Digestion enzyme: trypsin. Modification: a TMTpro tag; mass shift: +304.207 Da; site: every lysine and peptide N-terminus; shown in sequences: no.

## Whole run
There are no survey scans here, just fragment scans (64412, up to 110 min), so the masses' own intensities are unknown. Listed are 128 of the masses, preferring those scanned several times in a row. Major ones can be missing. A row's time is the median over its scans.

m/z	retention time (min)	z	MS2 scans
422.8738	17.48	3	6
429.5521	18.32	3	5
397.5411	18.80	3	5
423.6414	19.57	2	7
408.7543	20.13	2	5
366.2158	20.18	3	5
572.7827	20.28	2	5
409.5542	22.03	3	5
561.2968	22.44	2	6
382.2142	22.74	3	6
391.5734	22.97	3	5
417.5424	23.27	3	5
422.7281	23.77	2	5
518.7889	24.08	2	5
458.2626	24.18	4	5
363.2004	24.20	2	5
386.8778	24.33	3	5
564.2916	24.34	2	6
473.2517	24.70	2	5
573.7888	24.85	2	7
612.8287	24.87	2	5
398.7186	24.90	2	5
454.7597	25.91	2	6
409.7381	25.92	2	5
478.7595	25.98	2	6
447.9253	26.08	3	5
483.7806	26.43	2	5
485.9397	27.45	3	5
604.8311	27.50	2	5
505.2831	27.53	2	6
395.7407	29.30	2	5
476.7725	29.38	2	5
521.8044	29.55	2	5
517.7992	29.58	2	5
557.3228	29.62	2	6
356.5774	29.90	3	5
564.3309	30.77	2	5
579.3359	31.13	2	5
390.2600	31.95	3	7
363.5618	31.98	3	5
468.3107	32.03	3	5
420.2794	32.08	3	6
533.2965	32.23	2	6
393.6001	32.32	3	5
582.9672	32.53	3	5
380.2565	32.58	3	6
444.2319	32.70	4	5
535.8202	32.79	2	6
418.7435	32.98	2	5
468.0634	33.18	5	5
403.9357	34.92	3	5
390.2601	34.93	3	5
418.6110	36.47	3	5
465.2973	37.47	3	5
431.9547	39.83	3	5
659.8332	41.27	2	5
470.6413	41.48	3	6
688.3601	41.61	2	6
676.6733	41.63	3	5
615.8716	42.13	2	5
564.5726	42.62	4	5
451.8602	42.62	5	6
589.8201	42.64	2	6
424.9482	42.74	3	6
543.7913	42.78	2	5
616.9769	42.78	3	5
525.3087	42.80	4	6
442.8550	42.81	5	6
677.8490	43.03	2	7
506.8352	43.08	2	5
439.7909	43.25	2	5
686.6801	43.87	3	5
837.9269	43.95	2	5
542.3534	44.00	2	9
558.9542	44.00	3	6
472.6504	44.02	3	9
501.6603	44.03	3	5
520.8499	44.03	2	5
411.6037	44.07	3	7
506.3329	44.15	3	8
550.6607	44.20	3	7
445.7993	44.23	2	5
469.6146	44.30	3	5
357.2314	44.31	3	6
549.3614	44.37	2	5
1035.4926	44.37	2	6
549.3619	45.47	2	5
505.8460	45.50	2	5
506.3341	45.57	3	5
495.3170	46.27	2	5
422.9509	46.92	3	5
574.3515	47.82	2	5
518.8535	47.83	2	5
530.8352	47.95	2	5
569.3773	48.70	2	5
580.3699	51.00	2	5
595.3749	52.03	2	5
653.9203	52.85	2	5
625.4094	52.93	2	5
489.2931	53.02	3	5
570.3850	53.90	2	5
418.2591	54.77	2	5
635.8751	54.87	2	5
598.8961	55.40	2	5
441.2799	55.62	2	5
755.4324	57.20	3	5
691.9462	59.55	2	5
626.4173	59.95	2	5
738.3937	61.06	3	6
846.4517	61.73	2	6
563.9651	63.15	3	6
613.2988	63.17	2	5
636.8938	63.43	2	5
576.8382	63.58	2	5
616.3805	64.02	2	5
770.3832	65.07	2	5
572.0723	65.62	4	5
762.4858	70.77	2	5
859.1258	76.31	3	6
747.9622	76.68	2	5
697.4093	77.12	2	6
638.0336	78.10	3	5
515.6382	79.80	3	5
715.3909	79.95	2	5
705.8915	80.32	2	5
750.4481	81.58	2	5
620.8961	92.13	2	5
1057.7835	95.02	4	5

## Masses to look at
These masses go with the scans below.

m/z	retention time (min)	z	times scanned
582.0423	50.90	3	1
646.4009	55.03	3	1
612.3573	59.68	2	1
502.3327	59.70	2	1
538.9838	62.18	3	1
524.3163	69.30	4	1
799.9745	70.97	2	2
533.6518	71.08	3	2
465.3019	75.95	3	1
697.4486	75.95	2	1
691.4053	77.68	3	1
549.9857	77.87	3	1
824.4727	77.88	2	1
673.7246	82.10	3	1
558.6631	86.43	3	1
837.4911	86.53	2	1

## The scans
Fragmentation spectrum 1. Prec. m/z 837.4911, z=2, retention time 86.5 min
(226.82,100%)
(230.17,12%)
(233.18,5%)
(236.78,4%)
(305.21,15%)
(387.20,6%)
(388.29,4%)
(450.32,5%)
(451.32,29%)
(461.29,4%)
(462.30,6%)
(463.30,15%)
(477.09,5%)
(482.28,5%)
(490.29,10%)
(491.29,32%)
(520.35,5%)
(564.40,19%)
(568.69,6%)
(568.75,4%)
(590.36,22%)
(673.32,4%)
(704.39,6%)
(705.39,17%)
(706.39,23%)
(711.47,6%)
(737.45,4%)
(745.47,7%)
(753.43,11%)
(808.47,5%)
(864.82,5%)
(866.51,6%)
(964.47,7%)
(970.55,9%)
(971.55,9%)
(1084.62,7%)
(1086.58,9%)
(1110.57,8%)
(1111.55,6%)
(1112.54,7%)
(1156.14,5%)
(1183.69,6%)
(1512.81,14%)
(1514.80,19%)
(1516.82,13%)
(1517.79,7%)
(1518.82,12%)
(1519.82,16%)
Assignments: 305.21 -> tag ion, 451.32 -> y1, 461.29 -> y5^2, 463.30 -> a1, 491.29 -> b1, 564.40 -> y2, 590.36 -> b2, 753.43 -> b3, 808.47 -> y4, 866.51 -> b4, 1084.62 -> y6, 1110.57 -> b6, 1183.69 -> y7
Match: WVYLEDLK - 0.99
Probable co-eluting peptide: WVDMEFIK (2+), giving 705.39 -> b3, 711.47 -> y3, 971.55 -> y5, 1086.58 -> y6, 1112.54 -> b6

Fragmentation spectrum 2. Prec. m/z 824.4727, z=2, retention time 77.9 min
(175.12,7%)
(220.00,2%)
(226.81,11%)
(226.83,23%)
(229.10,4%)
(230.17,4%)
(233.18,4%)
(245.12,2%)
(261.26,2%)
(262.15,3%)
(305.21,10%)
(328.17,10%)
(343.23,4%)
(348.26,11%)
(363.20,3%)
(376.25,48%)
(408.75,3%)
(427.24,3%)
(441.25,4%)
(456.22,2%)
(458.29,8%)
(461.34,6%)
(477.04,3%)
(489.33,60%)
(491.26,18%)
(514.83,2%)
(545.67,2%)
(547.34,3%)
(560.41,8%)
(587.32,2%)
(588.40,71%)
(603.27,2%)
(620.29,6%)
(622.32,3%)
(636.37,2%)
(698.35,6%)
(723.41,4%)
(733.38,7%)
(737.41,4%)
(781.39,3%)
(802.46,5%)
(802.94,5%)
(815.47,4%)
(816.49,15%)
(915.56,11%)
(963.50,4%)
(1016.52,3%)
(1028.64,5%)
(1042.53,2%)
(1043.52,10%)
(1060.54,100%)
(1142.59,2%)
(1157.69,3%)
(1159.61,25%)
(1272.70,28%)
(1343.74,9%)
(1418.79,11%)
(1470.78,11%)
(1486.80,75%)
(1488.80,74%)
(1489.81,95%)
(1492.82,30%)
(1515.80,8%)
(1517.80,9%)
Assignments: 175.12 -> y1, 229.10 -> internal PM, 245.12 -> y2-NH3, 262.15 -> y2, 305.21 -> tag ion, 328.17 -> internal VPM, 348.26 -> a1, 363.20 -> y3, 376.25 -> b1, 427.24 -> internal VPMV, 441.25 -> internal LVPM, 461.34 -> a2, 489.33 -> b2, 491.26 -> y4, 560.41 -> a3, 588.40 -> b3, 603.27 -> y5-NH3, 620.29 -> y5, 698.35 -> internal PMVIEQ, 733.38 -> y6, 815.47 -> precursor-H2O^2, 816.49 -> b5, 915.56 -> b6, 963.50 -> y8, 1028.64 -> b7, 1042.53 -> y9-H2O, 1043.52 -> y9-NH3, 1060.54 -> y9, 1142.59 -> y10-NH3, 1157.69 -> b8, 1159.61 -> y10, 1272.70 -> y11
Match: ALVPMVIEQTSR - 0.99

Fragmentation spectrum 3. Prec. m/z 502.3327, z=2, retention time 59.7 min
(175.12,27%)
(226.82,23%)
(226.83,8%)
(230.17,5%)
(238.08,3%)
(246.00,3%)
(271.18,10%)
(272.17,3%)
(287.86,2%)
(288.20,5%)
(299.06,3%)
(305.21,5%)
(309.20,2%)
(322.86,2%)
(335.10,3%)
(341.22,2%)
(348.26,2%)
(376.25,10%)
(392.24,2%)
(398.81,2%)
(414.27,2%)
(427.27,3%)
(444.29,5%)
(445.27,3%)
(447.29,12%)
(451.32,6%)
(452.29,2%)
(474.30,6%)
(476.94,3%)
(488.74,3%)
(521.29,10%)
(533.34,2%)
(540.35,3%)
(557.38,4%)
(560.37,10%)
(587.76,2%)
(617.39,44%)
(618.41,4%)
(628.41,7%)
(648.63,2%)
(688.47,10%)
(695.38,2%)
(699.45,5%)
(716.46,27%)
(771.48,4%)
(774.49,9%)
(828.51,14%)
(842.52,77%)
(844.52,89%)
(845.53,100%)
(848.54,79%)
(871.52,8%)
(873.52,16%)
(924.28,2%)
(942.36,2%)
Assignments: 175.12 -> y1, 271.18 -> y2-NH3, 288.20 -> y2, 305.21 -> tag ion, 341.22 -> internal ALGV, 348.26 -> a1, 376.25 -> b1, 427.27 -> y4-NH3, 444.29 -> y4, 447.29 -> b2, 540.35 -> y5-NH3, 557.38 -> y5, 560.37 -> b3, 617.39 -> b4, 628.41 -> y6, 688.47 -> a5, 716.46 -> b5
Match: AALGVLR - 0.99

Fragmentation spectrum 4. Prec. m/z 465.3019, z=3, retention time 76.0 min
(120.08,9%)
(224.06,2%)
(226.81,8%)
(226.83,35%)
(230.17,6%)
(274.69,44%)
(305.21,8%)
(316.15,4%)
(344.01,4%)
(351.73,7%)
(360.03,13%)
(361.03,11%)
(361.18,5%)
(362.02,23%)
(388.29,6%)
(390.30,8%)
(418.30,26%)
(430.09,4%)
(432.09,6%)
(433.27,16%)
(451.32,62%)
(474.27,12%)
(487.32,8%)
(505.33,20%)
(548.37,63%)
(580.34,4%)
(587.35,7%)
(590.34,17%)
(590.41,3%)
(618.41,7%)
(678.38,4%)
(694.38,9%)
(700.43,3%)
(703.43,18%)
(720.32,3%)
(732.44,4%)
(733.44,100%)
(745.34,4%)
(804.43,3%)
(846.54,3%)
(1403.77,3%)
Assignments: 274.69 -> y2^2, 305.21 -> tag ion, 316.15 -> internal SLD, 390.30 -> a1, 418.30 -> b1, 451.32 -> y1, 487.32 -> b2-H2O, 505.33 -> b2, 548.37 -> y2, 618.41 -> b3, 733.44 -> b4
Match: ISLDIPK - 0.99

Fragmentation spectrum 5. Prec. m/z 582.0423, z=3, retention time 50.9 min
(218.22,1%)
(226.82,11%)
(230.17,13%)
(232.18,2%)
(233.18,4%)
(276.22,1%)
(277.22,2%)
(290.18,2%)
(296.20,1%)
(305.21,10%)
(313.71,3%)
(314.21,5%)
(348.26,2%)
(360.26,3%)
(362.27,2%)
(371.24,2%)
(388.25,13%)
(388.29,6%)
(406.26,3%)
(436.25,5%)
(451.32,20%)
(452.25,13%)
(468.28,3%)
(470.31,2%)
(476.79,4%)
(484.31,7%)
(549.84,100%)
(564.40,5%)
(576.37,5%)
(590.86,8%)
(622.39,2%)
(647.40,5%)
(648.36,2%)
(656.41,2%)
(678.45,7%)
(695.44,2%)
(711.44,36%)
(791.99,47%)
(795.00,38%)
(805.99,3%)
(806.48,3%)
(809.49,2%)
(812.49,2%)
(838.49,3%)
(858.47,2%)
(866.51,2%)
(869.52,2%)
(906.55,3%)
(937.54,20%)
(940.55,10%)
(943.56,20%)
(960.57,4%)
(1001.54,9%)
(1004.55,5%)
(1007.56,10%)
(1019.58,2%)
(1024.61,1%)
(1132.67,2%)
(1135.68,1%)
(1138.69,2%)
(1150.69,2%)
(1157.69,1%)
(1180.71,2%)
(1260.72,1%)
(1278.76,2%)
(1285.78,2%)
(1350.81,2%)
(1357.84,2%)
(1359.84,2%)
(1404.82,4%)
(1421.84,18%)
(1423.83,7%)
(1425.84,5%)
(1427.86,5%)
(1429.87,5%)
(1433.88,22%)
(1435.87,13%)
Assignments: 305.21 -> tag ion, 406.26 -> b1, 451.32 -> y1, 484.31 -> b3^2, 564.40 -> y2, 576.37 -> precursor-NH3^3, 590.86 -> b5^2, 647.40 -> b6^2, 678.45 -> y3, 906.55 -> y5, 1180.71 -> b5
Match: TKEVNLK - 0.90

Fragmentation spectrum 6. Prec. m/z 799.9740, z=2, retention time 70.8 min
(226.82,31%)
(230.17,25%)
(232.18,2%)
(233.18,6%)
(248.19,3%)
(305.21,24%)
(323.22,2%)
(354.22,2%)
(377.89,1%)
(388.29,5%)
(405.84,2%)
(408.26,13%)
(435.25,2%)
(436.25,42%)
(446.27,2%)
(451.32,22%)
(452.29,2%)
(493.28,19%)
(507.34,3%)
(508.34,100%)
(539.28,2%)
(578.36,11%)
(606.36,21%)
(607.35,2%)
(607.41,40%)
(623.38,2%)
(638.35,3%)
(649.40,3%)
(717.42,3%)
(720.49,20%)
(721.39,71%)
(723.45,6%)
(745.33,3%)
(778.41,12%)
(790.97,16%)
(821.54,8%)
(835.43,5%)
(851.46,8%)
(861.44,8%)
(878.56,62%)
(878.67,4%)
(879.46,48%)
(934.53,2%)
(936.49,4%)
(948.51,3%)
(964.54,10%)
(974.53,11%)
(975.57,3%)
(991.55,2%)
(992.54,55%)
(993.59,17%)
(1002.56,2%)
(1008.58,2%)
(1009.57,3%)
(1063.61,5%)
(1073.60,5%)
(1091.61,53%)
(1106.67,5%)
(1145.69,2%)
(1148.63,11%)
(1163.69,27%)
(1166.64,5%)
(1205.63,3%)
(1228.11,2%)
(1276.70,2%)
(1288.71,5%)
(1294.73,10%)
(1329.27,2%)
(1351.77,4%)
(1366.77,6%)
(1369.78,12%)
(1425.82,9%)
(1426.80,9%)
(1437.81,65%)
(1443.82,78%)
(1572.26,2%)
Assignments: 305.21 -> tag ion, 408.26 -> a1, 436.25 -> b1, 451.32 -> y1, 493.28 -> b2, 508.34 -> y2, 578.36 -> a3, 606.36 -> b3, 607.41 -> y3, 720.49 -> y4, 721.39 -> b4, 778.41 -> b5, 790.97 -> precursor-H2O^2, 821.54 -> y5, 851.46 -> a6, 861.44 -> b6-H2O, 878.56 -> y6, 879.46 -> b6, 964.54 -> a7, 974.53 -> b7-H2O, 975.57 -> y7-H2O, 992.54 -> b7, 993.59 -> y7, 1063.61 -> a8, 1073.60 -> b8-H2O, 1091.61 -> b8, 1106.67 -> y8, 1148.63 -> b9, 1163.69 -> y9
Match: MGLDGTLVGK - 0.99

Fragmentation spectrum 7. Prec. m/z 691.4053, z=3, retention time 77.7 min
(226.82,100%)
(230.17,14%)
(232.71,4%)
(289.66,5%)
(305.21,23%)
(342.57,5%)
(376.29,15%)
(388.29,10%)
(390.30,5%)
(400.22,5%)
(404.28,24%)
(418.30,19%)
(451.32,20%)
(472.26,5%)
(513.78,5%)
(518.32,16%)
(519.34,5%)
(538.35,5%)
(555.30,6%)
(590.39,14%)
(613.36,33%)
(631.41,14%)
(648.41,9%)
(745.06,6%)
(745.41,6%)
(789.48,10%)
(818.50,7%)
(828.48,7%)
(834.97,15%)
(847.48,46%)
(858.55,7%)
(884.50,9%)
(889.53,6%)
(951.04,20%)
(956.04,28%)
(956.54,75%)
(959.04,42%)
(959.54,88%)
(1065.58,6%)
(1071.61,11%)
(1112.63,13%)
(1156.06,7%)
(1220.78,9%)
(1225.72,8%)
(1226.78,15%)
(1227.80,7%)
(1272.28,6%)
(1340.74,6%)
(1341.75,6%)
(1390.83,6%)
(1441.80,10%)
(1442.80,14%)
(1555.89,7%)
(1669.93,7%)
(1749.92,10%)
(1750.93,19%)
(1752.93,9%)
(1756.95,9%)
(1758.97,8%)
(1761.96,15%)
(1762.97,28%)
Assignments: 305.21 -> tag ion, 376.29 -> a1, 404.28 -> b1, 518.32 -> b2, 590.39 -> y2-NH3, 613.36 -> y7^2, 631.41 -> b3, 818.50 -> y4-NH3, 834.97 -> y11^2, 847.48 -> b5, 1112.63 -> y6, 1225.72 -> y7, 1340.74 -> y8, 1341.75 -> y8 iso1, 1441.80 -> y9, 1442.80 -> y9 iso1
Match: VNLTDIYNEVKR - 0.99

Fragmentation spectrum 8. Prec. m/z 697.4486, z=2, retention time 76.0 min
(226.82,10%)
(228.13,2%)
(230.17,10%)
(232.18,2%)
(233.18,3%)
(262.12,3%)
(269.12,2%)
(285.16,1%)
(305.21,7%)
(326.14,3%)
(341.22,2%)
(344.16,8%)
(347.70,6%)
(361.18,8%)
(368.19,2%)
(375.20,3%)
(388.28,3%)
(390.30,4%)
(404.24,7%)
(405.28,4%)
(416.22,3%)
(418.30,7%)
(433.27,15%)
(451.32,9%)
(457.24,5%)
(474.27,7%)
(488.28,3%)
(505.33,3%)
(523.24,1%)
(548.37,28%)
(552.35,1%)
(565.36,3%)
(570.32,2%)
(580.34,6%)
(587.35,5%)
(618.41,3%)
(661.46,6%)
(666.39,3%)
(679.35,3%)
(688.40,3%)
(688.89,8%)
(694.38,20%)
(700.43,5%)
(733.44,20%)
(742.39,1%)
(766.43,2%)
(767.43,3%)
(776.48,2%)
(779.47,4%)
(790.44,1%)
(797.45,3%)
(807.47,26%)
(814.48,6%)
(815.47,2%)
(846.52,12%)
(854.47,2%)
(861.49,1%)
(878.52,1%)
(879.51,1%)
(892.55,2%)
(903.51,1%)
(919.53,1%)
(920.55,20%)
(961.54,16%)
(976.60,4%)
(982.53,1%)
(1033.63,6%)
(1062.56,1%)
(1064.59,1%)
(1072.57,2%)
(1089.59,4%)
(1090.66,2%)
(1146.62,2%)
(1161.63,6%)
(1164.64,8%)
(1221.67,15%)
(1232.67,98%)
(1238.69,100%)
The same neutral mass as scan 4, at another charge and at about the same time. Recurring here: scan 4's b1, b2, b3, b4, y1 and y2.
Assignments: 305.21 -> tag ion, 390.30 -> a1, 418.30 -> b1, 451.32 -> y1, 505.33 -> b2, 548.37 -> y2, 618.41 -> b3, 661.46 -> y3, 733.44 -> b4, 776.48 -> y4, 846.52 -> b5, 976.60 -> y6
Match: ISLDIPK - 0.99
Probable co-eluting peptide: QFNLLIGER (2+), giving 361.18 -> y3, 474.27 -> y4, 580.34 -> b2, 587.35 -> y5, 694.38 -> b3, 700.43 -> y6, 807.47 -> b4, 814.48 -> y7, 920.55 -> b5, 961.54 -> y8, 1033.63 -> b6, 1090.66 -> b7

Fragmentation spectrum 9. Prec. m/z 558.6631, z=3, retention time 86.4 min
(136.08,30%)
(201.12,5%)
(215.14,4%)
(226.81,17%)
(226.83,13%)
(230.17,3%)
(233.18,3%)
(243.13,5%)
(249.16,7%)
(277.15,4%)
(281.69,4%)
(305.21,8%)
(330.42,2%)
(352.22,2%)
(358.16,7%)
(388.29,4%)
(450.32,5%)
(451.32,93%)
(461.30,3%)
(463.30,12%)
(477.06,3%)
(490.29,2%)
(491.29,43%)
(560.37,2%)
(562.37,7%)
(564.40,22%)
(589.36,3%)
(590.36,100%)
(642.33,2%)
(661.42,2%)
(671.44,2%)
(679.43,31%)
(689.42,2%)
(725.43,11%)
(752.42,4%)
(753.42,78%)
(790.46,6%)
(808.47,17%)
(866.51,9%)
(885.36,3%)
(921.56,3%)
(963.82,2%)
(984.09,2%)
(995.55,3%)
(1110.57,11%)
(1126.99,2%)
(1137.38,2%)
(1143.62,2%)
The same neutral mass as scan 1, at another charge and at about the same time. Recurring here: scan 1's b1, b2, b3, b4, b6, y1, y2 and y4.
Assignments: 136.08 -> imm(Y), 215.14 -> internal LE-CO, 243.13 -> internal LE, 249.16 -> internal YL-CO, 277.15 -> internal YL, 305.21 -> tag ion, 358.16 -> internal LED, 451.32 -> y1, 463.30 -> a1, 491.29 -> b1, 562.37 -> a2, 564.40 -> y2, 590.36 -> b2, 661.42 -> y3-H2O, 679.43 -> y3, 725.43 -> a3, 753.42 -> b3, 790.46 -> y4-H2O, 808.47 -> y4, 866.51 -> b4, 921.56 -> y5, 995.55 -> b5, 1110.57 -> b6
Match: WVYLEDLK - 0.99

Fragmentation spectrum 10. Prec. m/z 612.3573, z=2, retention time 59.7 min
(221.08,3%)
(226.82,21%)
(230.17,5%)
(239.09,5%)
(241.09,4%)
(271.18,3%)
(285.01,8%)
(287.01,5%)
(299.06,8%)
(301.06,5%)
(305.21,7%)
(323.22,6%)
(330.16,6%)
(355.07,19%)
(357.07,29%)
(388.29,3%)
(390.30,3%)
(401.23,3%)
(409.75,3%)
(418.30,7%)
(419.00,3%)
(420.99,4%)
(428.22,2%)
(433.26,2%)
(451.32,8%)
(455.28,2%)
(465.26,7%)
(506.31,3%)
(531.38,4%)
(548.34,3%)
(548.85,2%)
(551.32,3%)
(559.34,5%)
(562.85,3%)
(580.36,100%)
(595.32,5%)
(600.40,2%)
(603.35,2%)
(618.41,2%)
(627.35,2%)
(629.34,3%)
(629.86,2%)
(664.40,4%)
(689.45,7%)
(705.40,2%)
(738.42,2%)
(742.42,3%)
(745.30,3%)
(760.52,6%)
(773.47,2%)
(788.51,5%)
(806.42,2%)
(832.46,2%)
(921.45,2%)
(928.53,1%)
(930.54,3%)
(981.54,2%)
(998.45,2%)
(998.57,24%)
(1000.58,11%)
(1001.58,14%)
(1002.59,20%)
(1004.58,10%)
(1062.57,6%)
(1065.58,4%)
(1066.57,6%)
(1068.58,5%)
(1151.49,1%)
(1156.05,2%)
Assignments: 305.21 -> tag ion, 390.30 -> a1, 418.30 -> b1, 531.38 -> b2, 580.36 -> precursor-CH4SO^2, 600.40 -> b3-H2O, 603.35 -> precursor-H2O^2, 618.41 -> b3, 629.34 -> y7-CH4SO, 689.45 -> b4, 742.42 -> y8-CH4SO, 760.52 -> a5, 788.51 -> b5, 806.42 -> y8
Match: LISAVM[Oxidation]GGR - 0.90

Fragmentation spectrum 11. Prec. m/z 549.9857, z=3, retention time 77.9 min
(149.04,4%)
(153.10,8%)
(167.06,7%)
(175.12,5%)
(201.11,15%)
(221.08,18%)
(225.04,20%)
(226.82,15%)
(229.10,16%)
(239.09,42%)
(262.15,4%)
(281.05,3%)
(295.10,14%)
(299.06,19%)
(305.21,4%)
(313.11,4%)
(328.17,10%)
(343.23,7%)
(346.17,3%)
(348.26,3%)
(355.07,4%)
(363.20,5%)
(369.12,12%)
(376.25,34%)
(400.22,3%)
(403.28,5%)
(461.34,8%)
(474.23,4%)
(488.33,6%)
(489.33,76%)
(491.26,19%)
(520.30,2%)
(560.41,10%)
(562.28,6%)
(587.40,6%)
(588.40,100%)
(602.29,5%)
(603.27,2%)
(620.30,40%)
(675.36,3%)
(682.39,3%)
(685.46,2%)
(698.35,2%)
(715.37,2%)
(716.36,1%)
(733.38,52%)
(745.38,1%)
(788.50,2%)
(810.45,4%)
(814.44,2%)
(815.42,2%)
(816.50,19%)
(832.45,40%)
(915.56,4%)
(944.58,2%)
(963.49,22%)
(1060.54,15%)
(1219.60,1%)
Same neutral mass as scan 2, at another charge and at about the same time. The peaks in common include scan 2's y1, y2, y3, y4, y5, y6, y8 and y9.
Assignments: 175.12 -> y1, 201.11 -> internal PM-CO, 229.10 -> internal PM, 262.15 -> y2, 305.21 -> tag ion, 328.17 -> internal VPM, 346.17 -> y3-NH3, 348.26 -> a1, 363.20 -> y3, 376.25 -> b1, 461.34 -> a2, 474.23 -> y4-NH3, 489.33 -> b2, 491.26 -> y4, 560.41 -> a3, 588.40 -> b3, 602.29 -> y5-H2O, 603.27 -> y5-NH3, 620.30 -> y5, 685.46 -> b4, 698.35 -> internal PMVIEQ, 715.37 -> y6-H2O, 716.36 -> y6-NH3, 733.38 -> y6, 788.50 -> a5, 814.44 -> y7-H2O, 815.42 -> y7-NH3, 816.50 -> b5, 832.45 -> y7, 915.56 -> b6, 963.49 -> y8, 1060.54 -> y9
Match: ALVPMVIEQTSR - 0.99

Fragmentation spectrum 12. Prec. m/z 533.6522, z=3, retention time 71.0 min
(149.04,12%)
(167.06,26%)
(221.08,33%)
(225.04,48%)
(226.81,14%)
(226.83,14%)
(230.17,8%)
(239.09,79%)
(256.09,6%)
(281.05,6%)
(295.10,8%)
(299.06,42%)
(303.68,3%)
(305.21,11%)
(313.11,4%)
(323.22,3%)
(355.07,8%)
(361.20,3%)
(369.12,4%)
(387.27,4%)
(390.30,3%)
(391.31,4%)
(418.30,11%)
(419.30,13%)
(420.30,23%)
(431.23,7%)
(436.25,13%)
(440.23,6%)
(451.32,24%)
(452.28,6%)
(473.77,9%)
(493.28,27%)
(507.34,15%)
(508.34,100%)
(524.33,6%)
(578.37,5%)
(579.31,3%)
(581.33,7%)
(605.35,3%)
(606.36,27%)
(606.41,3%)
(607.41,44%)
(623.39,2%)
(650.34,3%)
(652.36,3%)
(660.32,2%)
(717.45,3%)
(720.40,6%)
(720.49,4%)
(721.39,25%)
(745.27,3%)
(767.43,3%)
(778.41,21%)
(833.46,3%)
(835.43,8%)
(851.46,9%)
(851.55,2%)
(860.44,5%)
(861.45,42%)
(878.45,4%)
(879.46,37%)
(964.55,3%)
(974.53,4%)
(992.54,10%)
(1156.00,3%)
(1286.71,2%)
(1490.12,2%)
The same neutral mass as scan 6, in a different charge state and at about the same time. Recurring here: that scan's b4, b5, b6, b7, y1, y2, y3 and y4.
Assignments: 305.21 -> tag ion, 436.25 -> b1, 451.32 -> y1, 493.28 -> b2, 508.34 -> y2, 578.37 -> a3, 606.36 -> b3, 607.41 -> y3, 720.49 -> y4, 721.39 -> b4, 778.41 -> b5, 851.46 -> a6, 861.45 -> b6-H2O, 879.46 -> b6, 964.55 -> a7, 974.53 -> b7-H2O, 992.54 -> b7
Match: MGLDGTLVGK - 0.99

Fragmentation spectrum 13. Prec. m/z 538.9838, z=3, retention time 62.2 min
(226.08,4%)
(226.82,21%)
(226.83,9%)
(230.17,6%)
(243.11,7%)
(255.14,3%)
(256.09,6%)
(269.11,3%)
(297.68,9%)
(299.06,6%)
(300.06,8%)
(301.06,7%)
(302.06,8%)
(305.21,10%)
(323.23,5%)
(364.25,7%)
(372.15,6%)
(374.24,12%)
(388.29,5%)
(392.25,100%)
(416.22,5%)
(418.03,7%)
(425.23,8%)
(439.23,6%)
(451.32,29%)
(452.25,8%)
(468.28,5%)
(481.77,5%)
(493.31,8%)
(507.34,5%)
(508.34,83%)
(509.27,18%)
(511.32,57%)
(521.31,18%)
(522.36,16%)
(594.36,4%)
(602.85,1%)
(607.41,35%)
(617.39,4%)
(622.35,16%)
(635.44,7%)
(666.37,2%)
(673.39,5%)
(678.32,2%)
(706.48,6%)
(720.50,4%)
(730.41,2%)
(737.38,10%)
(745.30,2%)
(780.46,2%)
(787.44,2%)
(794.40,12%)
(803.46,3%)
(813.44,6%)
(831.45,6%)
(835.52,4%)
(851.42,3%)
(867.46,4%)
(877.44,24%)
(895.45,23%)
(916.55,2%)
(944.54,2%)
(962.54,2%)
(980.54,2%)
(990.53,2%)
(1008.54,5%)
Relative to scan 12, this peptide measures about 15.99 Da heavier. The peaks in common include that scan's y1, y2, y3 and y4. Moved by the same mass: that scan's b1 to 452.25, b2 to 509.27, b3 to 622.35, b4 to 737.38, b5 to 794.40.
Assignments: 305.21 -> tag ion, 451.32 -> y1, 452.25 -> b1, 508.34 -> y2, 509.27 -> b2, 594.36 -> a3, 607.41 -> y3, 622.35 -> b3, 673.39 -> b4-CH4SO, 720.50 -> y4, 730.41 -> b5-CH4SO, 737.38 -> b4, 794.40 -> b5, 867.46 -> a6, 877.44 -> b6-H2O, 895.45 -> b6, 944.54 -> b7-CH4SO, 980.54 -> a7, 990.53 -> b7-H2O, 1008.54 -> b7
Match: M[Oxidation]GLDGTLVGK - 0.99

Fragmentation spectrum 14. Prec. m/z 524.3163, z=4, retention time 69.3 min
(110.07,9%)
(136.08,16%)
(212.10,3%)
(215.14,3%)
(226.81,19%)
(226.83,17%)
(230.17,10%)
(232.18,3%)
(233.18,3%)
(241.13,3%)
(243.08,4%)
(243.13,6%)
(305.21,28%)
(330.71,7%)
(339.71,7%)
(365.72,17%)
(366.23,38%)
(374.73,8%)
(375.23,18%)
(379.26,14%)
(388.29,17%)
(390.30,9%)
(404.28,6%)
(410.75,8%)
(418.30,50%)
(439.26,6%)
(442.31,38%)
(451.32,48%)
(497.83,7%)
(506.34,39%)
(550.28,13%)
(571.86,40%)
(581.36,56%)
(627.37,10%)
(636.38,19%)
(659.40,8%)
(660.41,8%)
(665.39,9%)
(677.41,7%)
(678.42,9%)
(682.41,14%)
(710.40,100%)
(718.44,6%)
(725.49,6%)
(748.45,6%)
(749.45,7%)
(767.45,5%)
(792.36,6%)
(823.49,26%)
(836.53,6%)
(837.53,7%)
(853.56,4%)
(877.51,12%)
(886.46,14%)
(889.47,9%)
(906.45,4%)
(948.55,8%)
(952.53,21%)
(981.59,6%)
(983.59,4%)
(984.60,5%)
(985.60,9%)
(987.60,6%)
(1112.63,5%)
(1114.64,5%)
Assignments: 136.08 -> imm(Y), 215.14 -> internal EL-CO, 243.13 -> internal EL, 305.21 -> tag ion, 390.30 -> a1, 418.30 -> b1, 442.31 -> y2^2, 451.32 -> y1, 497.83 -> y3-NH3^2, 506.34 -> y3^2, 571.86 -> y4^2, 581.36 -> b2, 627.37 -> y5-H2O^2, 636.38 -> y5^2, 682.41 -> a3, 710.40 -> b3, 823.49 -> b4, 952.53 -> b5
Match: LYELEMQKK - 0.99

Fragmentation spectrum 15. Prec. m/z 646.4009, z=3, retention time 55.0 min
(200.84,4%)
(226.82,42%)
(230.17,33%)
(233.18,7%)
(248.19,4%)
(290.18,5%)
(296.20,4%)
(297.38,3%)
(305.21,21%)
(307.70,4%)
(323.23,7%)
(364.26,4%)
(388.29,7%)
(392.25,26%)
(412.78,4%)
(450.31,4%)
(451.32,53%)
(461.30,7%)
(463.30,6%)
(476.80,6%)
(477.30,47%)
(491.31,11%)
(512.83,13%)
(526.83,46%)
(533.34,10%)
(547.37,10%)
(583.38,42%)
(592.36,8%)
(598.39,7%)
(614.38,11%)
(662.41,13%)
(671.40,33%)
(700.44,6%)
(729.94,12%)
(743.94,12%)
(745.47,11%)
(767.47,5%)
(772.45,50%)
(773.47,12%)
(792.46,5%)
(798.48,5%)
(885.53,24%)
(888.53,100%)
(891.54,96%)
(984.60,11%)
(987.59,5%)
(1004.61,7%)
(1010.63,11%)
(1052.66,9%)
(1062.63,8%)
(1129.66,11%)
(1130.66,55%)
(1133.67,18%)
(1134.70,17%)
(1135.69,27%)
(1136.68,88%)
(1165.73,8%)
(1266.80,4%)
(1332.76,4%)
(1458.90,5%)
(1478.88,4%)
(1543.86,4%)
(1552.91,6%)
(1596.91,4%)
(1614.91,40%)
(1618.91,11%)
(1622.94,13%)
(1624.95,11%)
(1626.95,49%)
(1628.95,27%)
Assignments: 305.21 -> tag ion, 307.70 -> y2^2, 364.26 -> a1, 392.25 -> b1, 412.78 -> b2^2, 451.32 -> y1, 477.30 -> b3^2, 526.83 -> b4^2, 583.38 -> b5^2, 614.38 -> y2, 662.41 -> b7^2, 671.40 -> y3, 743.94 -> b8^2, 772.45 -> y4, 885.53 -> y5, 984.60 -> y6, 1052.66 -> b4
Match: SKEVITGYK - 0.99

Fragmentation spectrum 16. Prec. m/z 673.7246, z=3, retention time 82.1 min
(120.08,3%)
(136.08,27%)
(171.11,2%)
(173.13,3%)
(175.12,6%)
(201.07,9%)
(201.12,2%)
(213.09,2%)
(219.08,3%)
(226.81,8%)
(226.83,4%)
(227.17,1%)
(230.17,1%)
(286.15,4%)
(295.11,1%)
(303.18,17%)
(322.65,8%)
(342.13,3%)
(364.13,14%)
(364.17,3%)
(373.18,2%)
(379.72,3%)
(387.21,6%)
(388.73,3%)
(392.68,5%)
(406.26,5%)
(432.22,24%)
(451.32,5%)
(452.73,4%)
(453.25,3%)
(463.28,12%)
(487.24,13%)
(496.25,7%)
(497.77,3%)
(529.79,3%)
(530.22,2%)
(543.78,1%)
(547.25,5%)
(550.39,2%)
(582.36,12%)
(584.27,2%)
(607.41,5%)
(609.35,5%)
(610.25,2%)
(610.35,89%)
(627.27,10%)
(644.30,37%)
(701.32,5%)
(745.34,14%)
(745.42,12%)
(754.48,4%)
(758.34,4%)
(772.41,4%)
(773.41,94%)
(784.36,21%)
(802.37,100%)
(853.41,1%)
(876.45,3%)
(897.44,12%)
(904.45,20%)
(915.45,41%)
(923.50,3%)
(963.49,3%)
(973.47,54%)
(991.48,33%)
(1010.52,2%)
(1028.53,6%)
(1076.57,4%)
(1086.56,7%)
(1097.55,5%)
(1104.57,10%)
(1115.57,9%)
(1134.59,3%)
Assignments: 120.08 -> imm(F), 406.26 -> b1, 451.32 -> y1, 550.39 -> y2, 607.41 -> y3, 754.48 -> y4, 923.50 -> b6, 1134.59 -> b9-H2O
Match: TISTSEAASLFGVK - 0.90
Probable co-eluting peptide: TGFYMSLIGTPDEQR (3+), giving 175.12 -> y1, 303.18 -> y2, 432.22 -> y3, 463.28 -> b2, 547.25 -> y4, 610.35 -> b3, 644.30 -> y5, 745.34 -> y6, 773.41 -> b4, 802.37 -> y7, 904.45 -> b5, 915.45 -> y8, 991.48 -> b6, 1028.53 -> y9, 1104.57 -> b7, 1115.57 -> y10

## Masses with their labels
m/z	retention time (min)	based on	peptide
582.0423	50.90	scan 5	TKEVNLK
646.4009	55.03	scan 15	SKEVITGYK
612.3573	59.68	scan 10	LISAVM[Oxidation]GGR
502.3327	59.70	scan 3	AALGVLR
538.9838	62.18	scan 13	M[Oxidation]GLDGTLVGK
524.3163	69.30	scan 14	LYELEMQKK
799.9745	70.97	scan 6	MGLDGTLVGK
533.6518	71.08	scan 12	MGLDGTLVGK
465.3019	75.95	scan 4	ISLDIPK
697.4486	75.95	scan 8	ISLDIPK
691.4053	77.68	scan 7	VNLTDIYNEVKR
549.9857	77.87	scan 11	ALVPMVIEQTSR
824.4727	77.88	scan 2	ALVPMVIEQTSR
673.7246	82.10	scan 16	TISTSEAASLFGVK
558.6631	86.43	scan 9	WVYLEDLK
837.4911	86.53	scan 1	WVYLEDLK